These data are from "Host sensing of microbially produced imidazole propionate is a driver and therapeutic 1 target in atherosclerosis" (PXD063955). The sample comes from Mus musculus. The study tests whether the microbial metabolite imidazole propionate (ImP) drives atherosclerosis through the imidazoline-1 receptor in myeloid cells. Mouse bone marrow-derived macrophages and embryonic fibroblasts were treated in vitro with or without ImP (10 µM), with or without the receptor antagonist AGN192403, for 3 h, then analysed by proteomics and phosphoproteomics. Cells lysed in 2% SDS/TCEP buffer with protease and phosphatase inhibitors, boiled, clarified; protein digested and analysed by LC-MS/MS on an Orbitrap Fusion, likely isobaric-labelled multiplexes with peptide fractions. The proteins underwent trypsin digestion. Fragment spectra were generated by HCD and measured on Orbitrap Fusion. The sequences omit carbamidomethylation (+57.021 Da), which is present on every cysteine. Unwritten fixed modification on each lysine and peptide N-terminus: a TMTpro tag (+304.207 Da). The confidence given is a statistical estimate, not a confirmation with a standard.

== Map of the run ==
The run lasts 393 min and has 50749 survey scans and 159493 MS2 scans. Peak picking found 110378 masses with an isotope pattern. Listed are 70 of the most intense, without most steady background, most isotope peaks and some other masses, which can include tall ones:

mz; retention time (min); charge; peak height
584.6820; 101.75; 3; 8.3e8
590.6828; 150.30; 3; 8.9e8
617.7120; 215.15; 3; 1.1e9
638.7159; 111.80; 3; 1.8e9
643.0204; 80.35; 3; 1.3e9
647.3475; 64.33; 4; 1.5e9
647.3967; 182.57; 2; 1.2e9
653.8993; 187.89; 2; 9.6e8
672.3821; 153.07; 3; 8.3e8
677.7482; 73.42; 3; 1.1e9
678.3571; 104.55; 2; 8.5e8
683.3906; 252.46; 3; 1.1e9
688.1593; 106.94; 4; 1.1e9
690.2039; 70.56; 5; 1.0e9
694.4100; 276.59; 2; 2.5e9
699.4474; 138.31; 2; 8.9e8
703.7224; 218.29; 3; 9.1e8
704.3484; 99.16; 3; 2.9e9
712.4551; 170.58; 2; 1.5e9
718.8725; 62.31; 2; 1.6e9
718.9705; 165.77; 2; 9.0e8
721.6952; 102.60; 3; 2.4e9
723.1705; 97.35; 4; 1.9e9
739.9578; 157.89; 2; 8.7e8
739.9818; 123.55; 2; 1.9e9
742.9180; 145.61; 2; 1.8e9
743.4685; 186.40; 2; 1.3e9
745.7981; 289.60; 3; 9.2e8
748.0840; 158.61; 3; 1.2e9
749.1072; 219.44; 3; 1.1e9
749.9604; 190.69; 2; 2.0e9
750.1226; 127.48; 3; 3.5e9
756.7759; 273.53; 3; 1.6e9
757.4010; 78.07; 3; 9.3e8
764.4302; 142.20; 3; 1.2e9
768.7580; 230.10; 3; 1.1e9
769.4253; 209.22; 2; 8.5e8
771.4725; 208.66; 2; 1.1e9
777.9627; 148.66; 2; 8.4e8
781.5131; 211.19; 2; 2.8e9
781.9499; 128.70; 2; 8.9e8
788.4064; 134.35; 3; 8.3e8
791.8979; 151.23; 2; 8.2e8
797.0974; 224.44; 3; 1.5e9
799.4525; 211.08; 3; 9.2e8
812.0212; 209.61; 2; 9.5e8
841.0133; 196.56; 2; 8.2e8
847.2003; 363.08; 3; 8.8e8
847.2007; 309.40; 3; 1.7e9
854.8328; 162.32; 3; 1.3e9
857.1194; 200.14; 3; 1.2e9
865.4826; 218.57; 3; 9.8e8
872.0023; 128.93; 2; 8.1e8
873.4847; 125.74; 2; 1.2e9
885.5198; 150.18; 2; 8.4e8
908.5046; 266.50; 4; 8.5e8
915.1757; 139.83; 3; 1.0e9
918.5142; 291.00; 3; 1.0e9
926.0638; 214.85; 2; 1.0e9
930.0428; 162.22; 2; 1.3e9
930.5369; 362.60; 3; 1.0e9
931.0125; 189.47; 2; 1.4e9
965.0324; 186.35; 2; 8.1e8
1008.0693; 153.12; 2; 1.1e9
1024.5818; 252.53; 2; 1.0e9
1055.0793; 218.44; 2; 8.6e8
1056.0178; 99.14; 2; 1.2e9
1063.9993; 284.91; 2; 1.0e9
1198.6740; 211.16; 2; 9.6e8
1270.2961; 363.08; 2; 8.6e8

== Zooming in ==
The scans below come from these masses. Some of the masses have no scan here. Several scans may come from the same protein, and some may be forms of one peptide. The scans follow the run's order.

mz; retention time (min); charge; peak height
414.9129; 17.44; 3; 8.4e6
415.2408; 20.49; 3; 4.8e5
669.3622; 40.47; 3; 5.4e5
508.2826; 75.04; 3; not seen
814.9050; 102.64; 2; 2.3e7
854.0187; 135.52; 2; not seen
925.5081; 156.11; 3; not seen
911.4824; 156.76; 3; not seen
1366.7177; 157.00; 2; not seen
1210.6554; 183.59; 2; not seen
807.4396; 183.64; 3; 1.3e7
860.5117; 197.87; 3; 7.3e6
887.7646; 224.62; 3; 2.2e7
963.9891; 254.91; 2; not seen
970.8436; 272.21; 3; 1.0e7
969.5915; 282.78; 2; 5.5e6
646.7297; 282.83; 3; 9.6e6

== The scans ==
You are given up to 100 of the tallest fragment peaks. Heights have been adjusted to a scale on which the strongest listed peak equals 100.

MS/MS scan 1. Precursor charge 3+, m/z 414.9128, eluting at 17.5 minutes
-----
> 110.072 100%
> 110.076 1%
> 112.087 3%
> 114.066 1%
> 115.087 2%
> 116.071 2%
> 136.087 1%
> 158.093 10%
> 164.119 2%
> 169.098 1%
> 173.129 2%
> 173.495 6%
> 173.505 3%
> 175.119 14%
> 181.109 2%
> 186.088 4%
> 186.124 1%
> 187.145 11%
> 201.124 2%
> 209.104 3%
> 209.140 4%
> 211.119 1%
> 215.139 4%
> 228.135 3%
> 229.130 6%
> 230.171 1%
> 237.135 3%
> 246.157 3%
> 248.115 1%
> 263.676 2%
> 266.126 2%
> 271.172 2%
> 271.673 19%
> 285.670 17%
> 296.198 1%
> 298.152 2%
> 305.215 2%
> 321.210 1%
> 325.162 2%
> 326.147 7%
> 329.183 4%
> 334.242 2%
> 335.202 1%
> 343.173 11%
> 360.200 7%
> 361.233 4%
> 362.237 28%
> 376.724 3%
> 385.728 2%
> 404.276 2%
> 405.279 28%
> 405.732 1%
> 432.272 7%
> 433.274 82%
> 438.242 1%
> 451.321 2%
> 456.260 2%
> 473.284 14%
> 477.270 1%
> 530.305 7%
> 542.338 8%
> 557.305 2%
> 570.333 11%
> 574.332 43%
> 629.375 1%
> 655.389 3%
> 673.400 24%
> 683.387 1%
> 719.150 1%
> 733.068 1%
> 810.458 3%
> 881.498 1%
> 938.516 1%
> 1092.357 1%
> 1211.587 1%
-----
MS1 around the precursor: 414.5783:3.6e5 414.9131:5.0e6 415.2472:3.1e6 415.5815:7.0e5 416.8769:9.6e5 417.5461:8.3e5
Proposed peptide: GAHVTINAR
Posterior probability: 99%
Also possible: -
From: Drebrin-like protein (Dbnl, Q62418)
Fragment matches: Imm-H at 110.072 | Imm-R-NH3 at 112.087 | y1-NH3 at 158.093 | internal-VT-CO at 173.129 | y1 at 175.119 | internal-AH-CO at 181.109 | internal-NA at 186.088 | internal-TI-CO at 187.145 | internal-VT at 201.124 | internal-AH at 209.104 | internal-HV-CO at 209.140 | internal-TI at 215.139 | internal-IN at 228.135 | y2-NH3 at 229.130 | internal-HV at 237.135 | y2 at 246.157 | b3++ at 285.670 | tag ion at 305.215 | internal-TIN at 329.183 | a1 at 334.242 | b4++ at 335.202 | y3-NH3 at 343.173 | y3 at 360.200 | b1 at 362.237 | b5-H2O++ at 376.724 | b5++ at 385.728 | a2 at 405.279 | y7++ at 405.732 | b2 at 433.274 | y4-NH3 at 456.260 | y4 at 473.284 | a3 at 542.338 | y5-NH3 at 557.305 | b3 at 570.333 | y5 at 574.332 | y6-H2O at 655.389 | y6 at 673.400 | y7 at 810.458 | y8 at 881.498

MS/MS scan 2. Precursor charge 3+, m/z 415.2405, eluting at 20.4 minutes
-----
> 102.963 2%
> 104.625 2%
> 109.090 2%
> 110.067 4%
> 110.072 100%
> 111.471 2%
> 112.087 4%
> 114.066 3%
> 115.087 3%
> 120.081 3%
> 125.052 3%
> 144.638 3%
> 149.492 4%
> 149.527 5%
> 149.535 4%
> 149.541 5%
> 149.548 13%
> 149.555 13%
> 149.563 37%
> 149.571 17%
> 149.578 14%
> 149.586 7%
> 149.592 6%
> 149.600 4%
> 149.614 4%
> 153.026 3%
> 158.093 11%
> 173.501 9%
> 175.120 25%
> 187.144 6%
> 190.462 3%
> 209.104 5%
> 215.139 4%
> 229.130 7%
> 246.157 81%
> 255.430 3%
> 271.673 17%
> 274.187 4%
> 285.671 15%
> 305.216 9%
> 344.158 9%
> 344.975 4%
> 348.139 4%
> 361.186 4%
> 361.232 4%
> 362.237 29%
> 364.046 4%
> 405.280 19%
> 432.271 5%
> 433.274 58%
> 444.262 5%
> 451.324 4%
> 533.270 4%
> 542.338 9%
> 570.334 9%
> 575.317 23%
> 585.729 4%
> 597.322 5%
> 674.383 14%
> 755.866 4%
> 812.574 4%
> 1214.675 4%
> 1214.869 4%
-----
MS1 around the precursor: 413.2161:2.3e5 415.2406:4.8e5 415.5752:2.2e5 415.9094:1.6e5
Compared with scan 1, the neutral mass is about 0.98 Da heavier. Shared peaks include scan 1's b1, b2, b3, b3++, y1 and y2. Moved by the same mass: scan 1's y3 to 361.186, y5 to 575.317, y6 to 674.383.
Proposed peptide: GAHVTIN[Deamidated]AR
Posterior probability: 99%
Also possible: -
From: Drebrin-like protein (Dbnl, Q62418)
Fragment matches: Imm-H at 110.072 | Imm-R-NH3 at 112.087 | y1-NH3 at 158.093 | y1 at 175.120 | internal-TI-CO at 187.144 | internal-AH at 209.104 | internal-TI at 215.139 | y2-NH3 at 229.130 | y2 at 246.157 | b3++ at 285.671 | tag ion at 305.216 | y3-NH3 at 344.158 | y3 at 361.186 | b1 at 362.237 | a2 at 405.280 | b2 at 433.274 | a3 at 542.338 | b3 at 570.334 | y5 at 575.317 | y6 at 674.383

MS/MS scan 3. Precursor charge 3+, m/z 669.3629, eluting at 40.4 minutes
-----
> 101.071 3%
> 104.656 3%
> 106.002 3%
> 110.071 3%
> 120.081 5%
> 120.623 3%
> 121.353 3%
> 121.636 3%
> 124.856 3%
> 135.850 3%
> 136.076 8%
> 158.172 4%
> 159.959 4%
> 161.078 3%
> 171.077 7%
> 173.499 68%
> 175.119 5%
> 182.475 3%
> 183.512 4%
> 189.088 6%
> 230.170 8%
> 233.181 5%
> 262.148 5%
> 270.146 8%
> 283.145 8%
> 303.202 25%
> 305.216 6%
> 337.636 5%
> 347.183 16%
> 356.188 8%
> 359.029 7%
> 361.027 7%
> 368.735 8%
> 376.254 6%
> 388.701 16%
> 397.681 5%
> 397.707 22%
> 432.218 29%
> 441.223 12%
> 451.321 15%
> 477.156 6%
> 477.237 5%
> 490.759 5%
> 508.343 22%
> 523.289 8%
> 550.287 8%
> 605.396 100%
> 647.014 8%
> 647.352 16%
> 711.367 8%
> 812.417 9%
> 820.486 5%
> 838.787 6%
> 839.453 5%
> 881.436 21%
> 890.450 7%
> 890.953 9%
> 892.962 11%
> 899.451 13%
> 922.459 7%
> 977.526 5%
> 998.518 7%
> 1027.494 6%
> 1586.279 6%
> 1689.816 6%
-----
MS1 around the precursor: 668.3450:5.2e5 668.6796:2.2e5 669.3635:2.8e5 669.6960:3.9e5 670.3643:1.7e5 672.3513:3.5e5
Proposed peptide: AM[Oxidation]STTSVTSSQPGK
Posterior probability: 99%
Also possible: -
From: Drebrin-like protein (Dbnl, Q62418)
Fragment matches: Imm-Q at 101.071 | y3++ at 303.202 | tag ion at 305.216 | b1 at 376.254 | y1 at 451.321 | y2 at 508.343 | b2 at 523.289 | y3 at 605.396 | b4 at 711.367 | b5 at 812.417 | y5 at 820.486 | b6-H2O at 881.436 | b6 at 899.451 | b7 at 998.518

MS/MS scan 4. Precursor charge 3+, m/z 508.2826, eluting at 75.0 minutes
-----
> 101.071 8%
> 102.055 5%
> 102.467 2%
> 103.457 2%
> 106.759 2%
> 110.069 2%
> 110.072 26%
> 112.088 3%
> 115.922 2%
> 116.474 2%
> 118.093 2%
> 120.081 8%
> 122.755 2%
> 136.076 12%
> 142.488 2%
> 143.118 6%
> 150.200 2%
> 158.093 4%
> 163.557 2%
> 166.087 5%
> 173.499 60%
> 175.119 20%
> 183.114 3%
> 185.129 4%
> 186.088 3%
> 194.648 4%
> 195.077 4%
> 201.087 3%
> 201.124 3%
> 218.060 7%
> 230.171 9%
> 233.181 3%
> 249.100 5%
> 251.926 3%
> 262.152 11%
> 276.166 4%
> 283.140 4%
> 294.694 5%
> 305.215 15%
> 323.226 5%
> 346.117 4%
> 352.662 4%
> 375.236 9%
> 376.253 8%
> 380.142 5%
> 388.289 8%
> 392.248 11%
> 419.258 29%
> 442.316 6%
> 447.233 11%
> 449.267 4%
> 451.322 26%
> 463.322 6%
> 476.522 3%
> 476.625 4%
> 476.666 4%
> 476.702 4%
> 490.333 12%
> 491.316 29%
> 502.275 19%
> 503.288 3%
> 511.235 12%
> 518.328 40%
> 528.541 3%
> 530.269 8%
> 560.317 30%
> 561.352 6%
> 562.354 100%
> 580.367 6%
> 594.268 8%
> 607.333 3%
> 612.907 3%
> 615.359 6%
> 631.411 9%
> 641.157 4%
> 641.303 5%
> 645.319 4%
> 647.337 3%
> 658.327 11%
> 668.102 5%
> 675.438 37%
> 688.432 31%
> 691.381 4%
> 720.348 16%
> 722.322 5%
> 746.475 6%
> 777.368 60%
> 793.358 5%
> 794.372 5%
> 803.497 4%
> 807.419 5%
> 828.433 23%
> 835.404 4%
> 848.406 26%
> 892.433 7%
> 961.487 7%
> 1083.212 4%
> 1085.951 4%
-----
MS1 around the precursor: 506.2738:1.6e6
Proposed peptide: SVALAGCGQLSR
Posterior probability: 99%
Also possible: -
From: F-box/LRR-repeat protein 15 (Fbxl15, Q91W61)
Fragment matches: Imm-Q at 101.071 | Imm-R-NH3 at 112.088 | y1-NH3 at 158.093 | y1 at 175.119 | y2 at 262.152 | tag ion at 305.215 | internal-CGQ at 346.117 | y3 at 375.236 | b1 at 392.248 | a2 at 463.322 | b2 at 491.316 | y5 at 560.317 | b3 at 562.354 | b4 at 675.438 | y6 at 720.348 | b5 at 746.475 | y7 at 777.368 | b6 at 803.497 | y8 at 848.406 | y9 at 961.487

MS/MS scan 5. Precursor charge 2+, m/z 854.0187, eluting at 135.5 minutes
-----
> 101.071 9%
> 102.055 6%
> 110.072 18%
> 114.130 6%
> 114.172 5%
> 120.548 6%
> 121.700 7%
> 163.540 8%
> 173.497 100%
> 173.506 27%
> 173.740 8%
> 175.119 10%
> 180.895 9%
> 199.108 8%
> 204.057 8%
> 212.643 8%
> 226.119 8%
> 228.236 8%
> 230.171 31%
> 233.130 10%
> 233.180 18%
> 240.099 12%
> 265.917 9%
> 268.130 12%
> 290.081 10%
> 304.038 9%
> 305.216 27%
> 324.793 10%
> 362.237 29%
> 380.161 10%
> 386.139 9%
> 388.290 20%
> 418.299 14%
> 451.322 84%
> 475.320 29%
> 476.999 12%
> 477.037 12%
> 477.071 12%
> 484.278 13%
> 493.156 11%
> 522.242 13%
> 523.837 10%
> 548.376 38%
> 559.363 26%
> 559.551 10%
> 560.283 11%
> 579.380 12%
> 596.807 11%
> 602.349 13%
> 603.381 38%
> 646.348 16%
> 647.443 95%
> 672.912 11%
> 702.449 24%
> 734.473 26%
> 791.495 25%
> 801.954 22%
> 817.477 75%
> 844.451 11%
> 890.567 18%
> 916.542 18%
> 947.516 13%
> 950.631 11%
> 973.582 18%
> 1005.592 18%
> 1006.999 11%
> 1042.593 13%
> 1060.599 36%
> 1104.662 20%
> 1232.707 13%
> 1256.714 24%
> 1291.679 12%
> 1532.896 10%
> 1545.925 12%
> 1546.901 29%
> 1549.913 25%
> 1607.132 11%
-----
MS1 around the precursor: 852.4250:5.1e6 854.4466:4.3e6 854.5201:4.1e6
Proposed peptide: GLQVDVGSPVK
Posterior probability: 99%
Also possible: -
From: Ubiquitin carboxyl-terminal hydrolase CYLD (Cyld, Q80TQ2)
Fragment matches: Imm-Q at 101.071 | tag ion at 305.216 | b1 at 362.237 | y1 at 451.322 | b2 at 475.320 | b3 at 603.381 | y3 at 647.443 | b4 at 702.449 | y4 at 734.473 | y5 at 791.495 | b5 at 817.477 | y6 at 890.567 | b6 at 916.542 | y7 at 1005.592 | b8-H2O at 1042.593 | b8 at 1060.599 | y8 at 1104.662 | b10 at 1256.714

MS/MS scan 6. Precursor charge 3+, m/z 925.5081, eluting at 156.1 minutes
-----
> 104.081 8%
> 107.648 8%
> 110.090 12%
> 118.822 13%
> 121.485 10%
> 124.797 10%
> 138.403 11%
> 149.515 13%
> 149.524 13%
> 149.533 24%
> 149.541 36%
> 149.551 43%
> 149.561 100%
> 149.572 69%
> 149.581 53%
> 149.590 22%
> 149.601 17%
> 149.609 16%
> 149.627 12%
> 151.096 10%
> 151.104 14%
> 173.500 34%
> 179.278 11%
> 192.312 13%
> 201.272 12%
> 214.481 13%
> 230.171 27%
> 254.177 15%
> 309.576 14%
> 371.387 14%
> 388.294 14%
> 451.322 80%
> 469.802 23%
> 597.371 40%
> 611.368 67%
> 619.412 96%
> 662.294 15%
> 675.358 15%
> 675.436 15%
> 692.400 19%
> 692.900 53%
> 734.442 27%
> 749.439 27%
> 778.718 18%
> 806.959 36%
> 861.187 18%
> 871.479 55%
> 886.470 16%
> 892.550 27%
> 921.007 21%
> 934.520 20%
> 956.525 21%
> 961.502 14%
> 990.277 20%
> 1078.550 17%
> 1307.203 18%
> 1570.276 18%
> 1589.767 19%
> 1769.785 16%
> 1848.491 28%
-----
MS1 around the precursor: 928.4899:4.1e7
Proposed peptide: SKNPWYIDEVAEDPAK
Posterior probability: 99%
Also possible: -
From: Ubiquitin carboxyl-terminal hydrolase CYLD (Cyld, Q80TQ2)
Fragment matches: y1 at 451.322 | b3++ at 469.802 | b5++ at 611.368 | y3 at 619.412 | b6++ at 692.900 | y4 at 734.442 | b7++ at 749.439 | b8++ at 806.959 | b9++ at 871.479 | b10++ at 921.007 | y6 at 934.520 | b11++ at 956.525

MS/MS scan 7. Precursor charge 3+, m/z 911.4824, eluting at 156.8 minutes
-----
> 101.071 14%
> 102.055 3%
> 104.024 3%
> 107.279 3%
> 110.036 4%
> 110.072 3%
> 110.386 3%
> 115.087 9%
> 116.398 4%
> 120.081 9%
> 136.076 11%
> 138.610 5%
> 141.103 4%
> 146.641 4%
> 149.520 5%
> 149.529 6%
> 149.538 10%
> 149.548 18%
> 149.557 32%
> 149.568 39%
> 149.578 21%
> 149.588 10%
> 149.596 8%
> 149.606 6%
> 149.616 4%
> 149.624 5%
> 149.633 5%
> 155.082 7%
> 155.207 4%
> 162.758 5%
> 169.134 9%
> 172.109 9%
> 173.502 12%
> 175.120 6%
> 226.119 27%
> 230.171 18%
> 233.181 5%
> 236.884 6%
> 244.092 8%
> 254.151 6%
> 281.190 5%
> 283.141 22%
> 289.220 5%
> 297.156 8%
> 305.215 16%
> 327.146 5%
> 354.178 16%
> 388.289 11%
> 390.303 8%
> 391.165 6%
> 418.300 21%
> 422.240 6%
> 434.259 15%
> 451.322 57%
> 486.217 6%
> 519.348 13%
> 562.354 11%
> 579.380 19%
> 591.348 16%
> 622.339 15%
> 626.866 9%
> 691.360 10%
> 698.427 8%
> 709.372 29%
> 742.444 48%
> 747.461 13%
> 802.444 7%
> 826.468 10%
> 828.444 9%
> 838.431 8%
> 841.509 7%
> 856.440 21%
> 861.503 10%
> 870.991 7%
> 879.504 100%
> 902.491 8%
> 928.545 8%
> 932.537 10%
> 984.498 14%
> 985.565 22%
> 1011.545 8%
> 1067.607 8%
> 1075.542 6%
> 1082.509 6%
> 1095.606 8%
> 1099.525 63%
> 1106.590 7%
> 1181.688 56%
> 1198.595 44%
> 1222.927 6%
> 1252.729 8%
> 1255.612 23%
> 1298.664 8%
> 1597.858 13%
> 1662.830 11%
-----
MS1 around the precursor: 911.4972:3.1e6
Proposed peptide: ESTSFQDVGPQAPVGSVYQK
Posterior probability: 99%
Also possible: -
From: Drebrin-like protein (Dbnl, Q62418)
Fragment matches: Imm-Q at 101.071 | Imm-E at 102.055 | Imm-F at 120.081 | Imm-Y at 136.076 | internal-GP at 155.082 | internal-PQ at 226.119 | internal-QD at 244.092 | internal-VGP at 254.151 | internal-GPQ at 283.141 | internal-PQA at 297.156 | tag ion at 305.215 | internal-GPQA at 354.178 | internal-FQD at 391.165 | b1 at 434.259 | y1 at 451.322 | y2-NH3 at 562.354 | y2 at 579.380 | y8++ at 591.348 | b3 at 622.339 | y9++ at 626.866 | b4-H2O at 691.360 | b4 at 709.372 | y3 at 742.444 | a5 at 828.444 | b5-H2O at 838.431 | y4 at 841.509 | b5 at 856.440 | y5 at 928.545 | b6 at 984.498 | y6 at 985.565 | y7-NH3 at 1067.607 | b7-NH3 at 1082.509 | b7 at 1099.525 | y18++ at 1106.590 | y8 at 1181.688 | b8 at 1198.595 | y9 at 1252.729 | b9 at 1255.612

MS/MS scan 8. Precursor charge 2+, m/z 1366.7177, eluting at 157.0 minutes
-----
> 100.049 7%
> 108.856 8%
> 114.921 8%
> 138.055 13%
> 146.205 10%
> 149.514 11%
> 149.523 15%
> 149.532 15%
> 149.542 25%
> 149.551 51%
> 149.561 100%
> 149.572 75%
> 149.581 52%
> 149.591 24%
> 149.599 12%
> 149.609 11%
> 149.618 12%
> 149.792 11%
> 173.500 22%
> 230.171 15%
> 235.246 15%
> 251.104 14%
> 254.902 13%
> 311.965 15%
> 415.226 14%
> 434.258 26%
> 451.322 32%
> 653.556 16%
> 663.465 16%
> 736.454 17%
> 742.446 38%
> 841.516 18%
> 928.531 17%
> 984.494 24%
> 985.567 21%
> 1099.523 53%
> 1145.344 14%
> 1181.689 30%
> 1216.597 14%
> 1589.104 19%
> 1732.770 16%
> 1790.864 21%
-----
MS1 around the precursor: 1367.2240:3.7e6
Same neutral mass as scan 7, in a different charge state and at about the same time. The peaks in common include scan 7's b1, b6, b7, y1, y3, y4, y6 and y8.
Proposed peptide: ESTSFQDVGPQAPVGSVYQK
Posterior probability: 90%
Also possible: -
From: Drebrin-like protein (Dbnl, Q62418)
Fragment matches: b1 at 434.258 | y1 at 451.322 | y3 at 742.446 | y4 at 841.516 | b6 at 984.494 | y6 at 985.567 | b7 at 1099.523 | y8 at 1181.689

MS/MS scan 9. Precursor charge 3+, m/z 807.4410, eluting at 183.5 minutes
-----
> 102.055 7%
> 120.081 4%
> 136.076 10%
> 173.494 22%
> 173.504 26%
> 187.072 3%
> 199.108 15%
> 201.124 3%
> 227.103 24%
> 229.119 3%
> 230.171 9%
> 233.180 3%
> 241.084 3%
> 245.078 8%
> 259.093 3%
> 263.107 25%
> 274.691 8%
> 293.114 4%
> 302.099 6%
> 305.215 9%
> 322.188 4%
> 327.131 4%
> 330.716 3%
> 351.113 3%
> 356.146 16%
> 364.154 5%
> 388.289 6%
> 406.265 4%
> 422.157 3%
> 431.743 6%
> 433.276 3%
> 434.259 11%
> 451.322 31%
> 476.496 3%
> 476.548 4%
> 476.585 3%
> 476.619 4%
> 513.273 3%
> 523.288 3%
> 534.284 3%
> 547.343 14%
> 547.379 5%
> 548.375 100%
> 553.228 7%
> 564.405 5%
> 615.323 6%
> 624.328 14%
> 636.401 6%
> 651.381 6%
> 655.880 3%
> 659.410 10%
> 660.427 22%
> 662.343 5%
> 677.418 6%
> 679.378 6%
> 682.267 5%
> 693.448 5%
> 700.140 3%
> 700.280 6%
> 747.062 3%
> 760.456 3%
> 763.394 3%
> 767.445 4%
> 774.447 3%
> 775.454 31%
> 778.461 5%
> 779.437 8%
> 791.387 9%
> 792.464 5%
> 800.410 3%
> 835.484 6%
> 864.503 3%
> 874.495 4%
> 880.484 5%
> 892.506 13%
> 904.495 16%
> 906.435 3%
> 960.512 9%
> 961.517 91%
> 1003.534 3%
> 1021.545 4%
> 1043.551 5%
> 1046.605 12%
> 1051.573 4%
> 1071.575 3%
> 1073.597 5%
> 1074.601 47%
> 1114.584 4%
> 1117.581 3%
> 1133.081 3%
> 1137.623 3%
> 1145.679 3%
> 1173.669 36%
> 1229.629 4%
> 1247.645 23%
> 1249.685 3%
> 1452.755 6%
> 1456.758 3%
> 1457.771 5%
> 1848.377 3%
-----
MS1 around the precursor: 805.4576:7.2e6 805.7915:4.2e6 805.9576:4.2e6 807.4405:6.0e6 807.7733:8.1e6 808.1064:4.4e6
Proposed peptide: ELIDEGIVPEEGGTEPK
Posterior probability: 99%
Also possible: -
From: Zinc finger C3HC-type protein 1 (Zc3hc1, Q80YV2)
Fragment matches: Imm-E at 102.055 | internal-EG at 187.072 | internal-PE-CO at 199.108 | internal-ID-CO at 201.124 | internal-PE at 227.103 | internal-ID at 229.119 | internal-EE-H2O at 241.084 | internal-DE at 245.078 | internal-EE at 259.093 | y2++ at 274.691 | internal-DEG at 302.099 | tag ion at 305.215 | internal-PEE at 356.146 | a1 at 406.265 | b1 at 434.259 | y1 at 451.322 | b2 at 547.343 | y2 at 548.375 | y9-H2O++ at 615.323 | y9++ at 624.328 | y3-H2O at 659.410 | b3 at 660.427 | y3 at 677.418 | y4-H2O at 760.456 | b4 at 775.454 | y4 at 778.461 | y5 at 835.484 | y6-H2O at 874.495 | y6 at 892.506 | b5 at 904.495 | b6 at 961.517 | y7-H2O at 1003.534 | y7 at 1021.545 | a7 at 1046.605 | b7 at 1074.601 | a8 at 1145.679 | b8 at 1173.669 | y9-H2O at 1229.629 | y9 at 1247.645

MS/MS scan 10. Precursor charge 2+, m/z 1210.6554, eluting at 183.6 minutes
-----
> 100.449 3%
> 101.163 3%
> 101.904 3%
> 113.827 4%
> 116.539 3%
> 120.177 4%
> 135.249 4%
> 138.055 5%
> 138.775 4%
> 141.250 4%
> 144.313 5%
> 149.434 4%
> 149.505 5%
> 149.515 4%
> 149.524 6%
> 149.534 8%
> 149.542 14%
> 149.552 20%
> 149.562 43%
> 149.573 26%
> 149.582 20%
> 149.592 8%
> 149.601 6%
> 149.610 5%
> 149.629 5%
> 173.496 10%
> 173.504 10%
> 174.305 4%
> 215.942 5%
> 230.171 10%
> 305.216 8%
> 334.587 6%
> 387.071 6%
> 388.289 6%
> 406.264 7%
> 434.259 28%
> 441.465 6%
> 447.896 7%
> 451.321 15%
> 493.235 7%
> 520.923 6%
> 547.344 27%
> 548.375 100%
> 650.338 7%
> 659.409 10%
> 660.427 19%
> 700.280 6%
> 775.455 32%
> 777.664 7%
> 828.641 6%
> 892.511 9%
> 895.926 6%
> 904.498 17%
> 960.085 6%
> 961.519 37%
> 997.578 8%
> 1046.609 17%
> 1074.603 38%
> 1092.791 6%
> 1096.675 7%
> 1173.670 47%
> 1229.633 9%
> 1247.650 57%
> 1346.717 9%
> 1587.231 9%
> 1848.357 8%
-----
The same neutral mass as scan 9, in a different charge state and at about the same time. Recurring here: that scan's b5, b6, b7, b8, y1, y2, y6 and y9.
Proposed peptide: ELIDEGIVPEEGGTEPK
Posterior probability: 99%
Also possible: -
From: Zinc finger C3HC-type protein 1 (Zc3hc1, Q80YV2)
Fragment matches: tag ion at 305.216 | a1 at 406.264 | b1 at 434.259 | y1 at 451.321 | b2 at 547.344 | y2 at 548.375 | y3-H2O at 659.409 | b3 at 660.427 | b4 at 775.455 | y6 at 892.511 | b5 at 904.498 | b6 at 961.519 | a7 at 1046.609 | b7 at 1074.603 | b8 at 1173.670 | y9-H2O at 1229.633 | y9 at 1247.650 | y10 at 1346.717

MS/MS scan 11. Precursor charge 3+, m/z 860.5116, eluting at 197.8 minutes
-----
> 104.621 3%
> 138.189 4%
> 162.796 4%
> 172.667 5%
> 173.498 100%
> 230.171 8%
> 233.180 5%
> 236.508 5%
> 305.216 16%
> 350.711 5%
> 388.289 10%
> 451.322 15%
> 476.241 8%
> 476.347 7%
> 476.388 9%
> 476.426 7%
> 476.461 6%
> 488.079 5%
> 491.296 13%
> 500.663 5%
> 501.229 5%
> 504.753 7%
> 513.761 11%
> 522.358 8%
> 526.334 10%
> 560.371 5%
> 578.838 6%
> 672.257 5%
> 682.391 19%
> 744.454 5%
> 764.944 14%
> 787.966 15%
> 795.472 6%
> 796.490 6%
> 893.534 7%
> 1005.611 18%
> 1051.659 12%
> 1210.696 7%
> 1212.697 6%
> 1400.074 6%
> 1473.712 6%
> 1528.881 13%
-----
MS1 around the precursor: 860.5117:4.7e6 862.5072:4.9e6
Proposed peptide: WAGKPPELSPLICAK
Posterior probability: 99%
Also possible: -
From: Zinc finger C3HC-type protein 1 (Zc3hc1, Q80YV2)
Fragment matches: tag ion at 305.216 | y1 at 451.322 | b1 at 491.296 | y2 at 522.358 | b4++ at 526.334 | y3 at 682.391 | b8++ at 744.454 | y11++ at 764.944 | b9++ at 787.966 | y4 at 795.472 | y6 at 1005.611 | b4 at 1051.659 | y11 at 1528.881

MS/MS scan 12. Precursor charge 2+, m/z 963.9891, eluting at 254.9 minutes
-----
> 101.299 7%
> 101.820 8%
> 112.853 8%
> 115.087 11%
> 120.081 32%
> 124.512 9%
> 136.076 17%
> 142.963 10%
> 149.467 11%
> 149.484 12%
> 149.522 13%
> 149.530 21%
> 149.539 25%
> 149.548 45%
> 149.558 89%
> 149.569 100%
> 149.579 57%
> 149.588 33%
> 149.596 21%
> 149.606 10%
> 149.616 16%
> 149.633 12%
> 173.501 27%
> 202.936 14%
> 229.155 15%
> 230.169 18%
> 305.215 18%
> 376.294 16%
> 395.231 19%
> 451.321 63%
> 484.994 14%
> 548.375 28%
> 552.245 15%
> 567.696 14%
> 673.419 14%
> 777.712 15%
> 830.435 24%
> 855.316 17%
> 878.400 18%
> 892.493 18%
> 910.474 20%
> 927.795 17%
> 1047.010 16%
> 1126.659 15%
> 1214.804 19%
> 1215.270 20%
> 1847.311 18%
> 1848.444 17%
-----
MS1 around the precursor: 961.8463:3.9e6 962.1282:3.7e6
Proposed peptide: no reliable match

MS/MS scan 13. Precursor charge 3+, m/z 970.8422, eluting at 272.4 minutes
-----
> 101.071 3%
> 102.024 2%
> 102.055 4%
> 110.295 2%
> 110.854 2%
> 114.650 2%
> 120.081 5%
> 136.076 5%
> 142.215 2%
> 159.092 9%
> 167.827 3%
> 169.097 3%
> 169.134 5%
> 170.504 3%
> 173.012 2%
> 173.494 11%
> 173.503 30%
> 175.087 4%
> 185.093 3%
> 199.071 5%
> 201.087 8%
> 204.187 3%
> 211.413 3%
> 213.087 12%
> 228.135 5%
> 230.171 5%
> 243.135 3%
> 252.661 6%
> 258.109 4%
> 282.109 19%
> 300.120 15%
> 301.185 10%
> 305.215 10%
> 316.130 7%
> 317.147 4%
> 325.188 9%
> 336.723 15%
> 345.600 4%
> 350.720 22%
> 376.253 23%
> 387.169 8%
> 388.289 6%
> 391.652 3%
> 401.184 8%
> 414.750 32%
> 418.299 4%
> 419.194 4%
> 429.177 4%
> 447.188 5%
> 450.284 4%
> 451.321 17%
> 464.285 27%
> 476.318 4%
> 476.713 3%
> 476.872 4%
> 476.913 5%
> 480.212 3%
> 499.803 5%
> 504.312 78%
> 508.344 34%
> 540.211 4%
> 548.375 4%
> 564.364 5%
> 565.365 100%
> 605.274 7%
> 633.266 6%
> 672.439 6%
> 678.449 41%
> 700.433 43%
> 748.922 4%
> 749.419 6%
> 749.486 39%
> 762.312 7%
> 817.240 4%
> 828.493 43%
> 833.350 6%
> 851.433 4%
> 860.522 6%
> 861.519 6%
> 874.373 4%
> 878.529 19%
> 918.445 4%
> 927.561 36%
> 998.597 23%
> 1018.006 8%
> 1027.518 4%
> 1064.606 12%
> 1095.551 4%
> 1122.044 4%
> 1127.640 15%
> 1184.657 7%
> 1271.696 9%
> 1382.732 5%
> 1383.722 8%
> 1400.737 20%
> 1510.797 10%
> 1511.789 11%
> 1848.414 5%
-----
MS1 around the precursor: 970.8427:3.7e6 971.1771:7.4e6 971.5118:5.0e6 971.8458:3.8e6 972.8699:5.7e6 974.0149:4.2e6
Proposed peptide: AQPVQVAEGSEPDSFWEALGGK
Posterior probability: 99%
Also possible: -
From: Gelsolin (GSN, Q3SX14, Bos taurus), a common contaminant
Fragment matches: Imm-Q at 101.071 | Imm-E at 102.055 | Imm-F at 120.081 | Imm-W at 159.092 | internal-PD-CO at 185.093 | internal-AE at 201.087 | internal-PD at 213.087 | internal-VQ at 228.135 | internal-AEG at 258.109 | internal-PDS-H2O at 282.109 | internal-PDS at 300.120 | tag ion at 305.215 | internal-WE at 316.130 | internal-QPV at 325.188 | b1 at 376.253 | internal-WEA at 387.169 | internal-PDSF at 447.188 | y1 at 451.321 | a2 at 476.318 | b2 at 504.312 | y2 at 508.344 | y3 at 565.365 | internal-PDSFW at 633.266 | a4 at 672.439 | y4 at 678.449 | b4 at 700.433 | y5 at 749.486 | internal-PDSFWE at 762.312 | b5 at 828.493 | y6-H2O at 860.522 | y6 at 878.529 | b6 at 927.561 | b7 at 998.597 | y7 at 1064.606 | b8 at 1127.640 | b9 at 1184.657 | b10 at 1271.696 | b11-H2O at 1382.732 | b11-NH3 at 1383.722 | b11 at 1400.737 | y11 at 1510.797 | y11 iso1 at 1511.789

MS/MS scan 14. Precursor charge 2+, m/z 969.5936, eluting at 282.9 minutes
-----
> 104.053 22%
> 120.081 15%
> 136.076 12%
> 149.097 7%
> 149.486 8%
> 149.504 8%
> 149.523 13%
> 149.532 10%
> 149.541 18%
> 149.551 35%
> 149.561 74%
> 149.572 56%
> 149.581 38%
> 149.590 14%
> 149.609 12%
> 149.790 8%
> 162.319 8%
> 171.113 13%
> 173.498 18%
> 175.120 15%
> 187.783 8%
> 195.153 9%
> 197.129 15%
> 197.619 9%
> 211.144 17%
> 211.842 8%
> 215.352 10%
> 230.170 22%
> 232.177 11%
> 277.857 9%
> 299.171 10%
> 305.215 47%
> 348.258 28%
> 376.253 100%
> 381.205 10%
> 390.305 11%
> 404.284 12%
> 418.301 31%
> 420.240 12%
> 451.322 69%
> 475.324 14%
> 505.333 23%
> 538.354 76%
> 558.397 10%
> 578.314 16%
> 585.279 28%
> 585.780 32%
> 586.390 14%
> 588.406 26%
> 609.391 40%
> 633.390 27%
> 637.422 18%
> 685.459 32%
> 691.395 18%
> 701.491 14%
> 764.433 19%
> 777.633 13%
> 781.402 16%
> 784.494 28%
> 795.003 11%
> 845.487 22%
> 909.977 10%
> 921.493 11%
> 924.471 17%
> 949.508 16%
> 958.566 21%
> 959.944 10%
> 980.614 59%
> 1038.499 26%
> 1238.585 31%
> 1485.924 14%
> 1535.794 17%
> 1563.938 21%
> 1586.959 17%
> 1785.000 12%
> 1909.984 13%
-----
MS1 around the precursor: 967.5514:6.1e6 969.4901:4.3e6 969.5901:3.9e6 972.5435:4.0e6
Proposed peptide: APLVCLPVFVSK
Posterior probability: 99%
Also possible: -
From: Ester hydrolase C11orf54 homolog (Q91V76)
Fragment matches: Imm-F at 120.081 | tag ion at 305.215 | a1 at 348.258 | b1 at 376.253 | y1 at 451.322 | y2 at 538.354 | a3 at 558.397 | b3 at 586.390 | y3 at 637.422 | b4 at 685.459 | y4 at 784.494 | b5 at 845.487 | b6 at 958.566 | y6 at 980.614

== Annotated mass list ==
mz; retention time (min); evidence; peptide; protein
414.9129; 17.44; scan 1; GAHVTINAR; Dbnl
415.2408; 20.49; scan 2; GAHVTIN[Deamidated]AR; Dbnl
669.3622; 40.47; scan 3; AM[Oxidation]STTSVTSSQPGK; Dbnl
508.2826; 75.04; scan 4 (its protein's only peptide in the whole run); SVALAGCGQLSR; Fbxl15 (rests on one peptide)
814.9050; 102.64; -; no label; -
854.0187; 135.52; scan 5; GLQVDVGSPVK; Cyld
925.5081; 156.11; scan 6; SKNPWYIDEVAEDPAK; Cyld
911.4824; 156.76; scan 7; ESTSFQDVGPQAPVGSVYQK; Dbnl
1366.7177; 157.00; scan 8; ESTSFQDVGPQAPVGSVYQK; Dbnl
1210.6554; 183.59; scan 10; ELIDEGIVPEEGGTEPK; Zc3hc1
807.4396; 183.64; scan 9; ELIDEGIVPEEGGTEPK; Zc3hc1
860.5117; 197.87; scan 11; WAGKPPELSPLICAK; Zc3hc1
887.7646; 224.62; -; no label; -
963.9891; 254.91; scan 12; no label; -
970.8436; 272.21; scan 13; AQPVQVAEGSEPDSFWEALGGK; GSN of Bos taurus, a contaminant
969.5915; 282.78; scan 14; APLVCLPVFVSK; Ester hydrolase C11orf54 homolog (Q91V76)
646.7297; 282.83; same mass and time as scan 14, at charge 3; APLVCLPVFVSK; Ester hydrolase C11orf54 homolog (Q91V76)

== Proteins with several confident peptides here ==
- Scans 1, 2, 3, 7 and 8: 3 peptides of Drebrin-like protein (Dbnl, Q62418). These scans cover residues 110-118, 145-164 and 275-288 of its 436 residues.
- Scans 5 and 6: 2 peptides of Ubiquitin carboxyl-terminal hydrolase CYLD (Cyld, Q80TQ2). These scans cover residues 122-132 and 367-382 of its 952 residues.
- Scans 9, 10 and 11: 2 peptides of Zinc finger C3HC-type protein 1 (Zc3hc1, Q80YV2). These scans cover residues 34-50 and 90-104 of its 501 residues.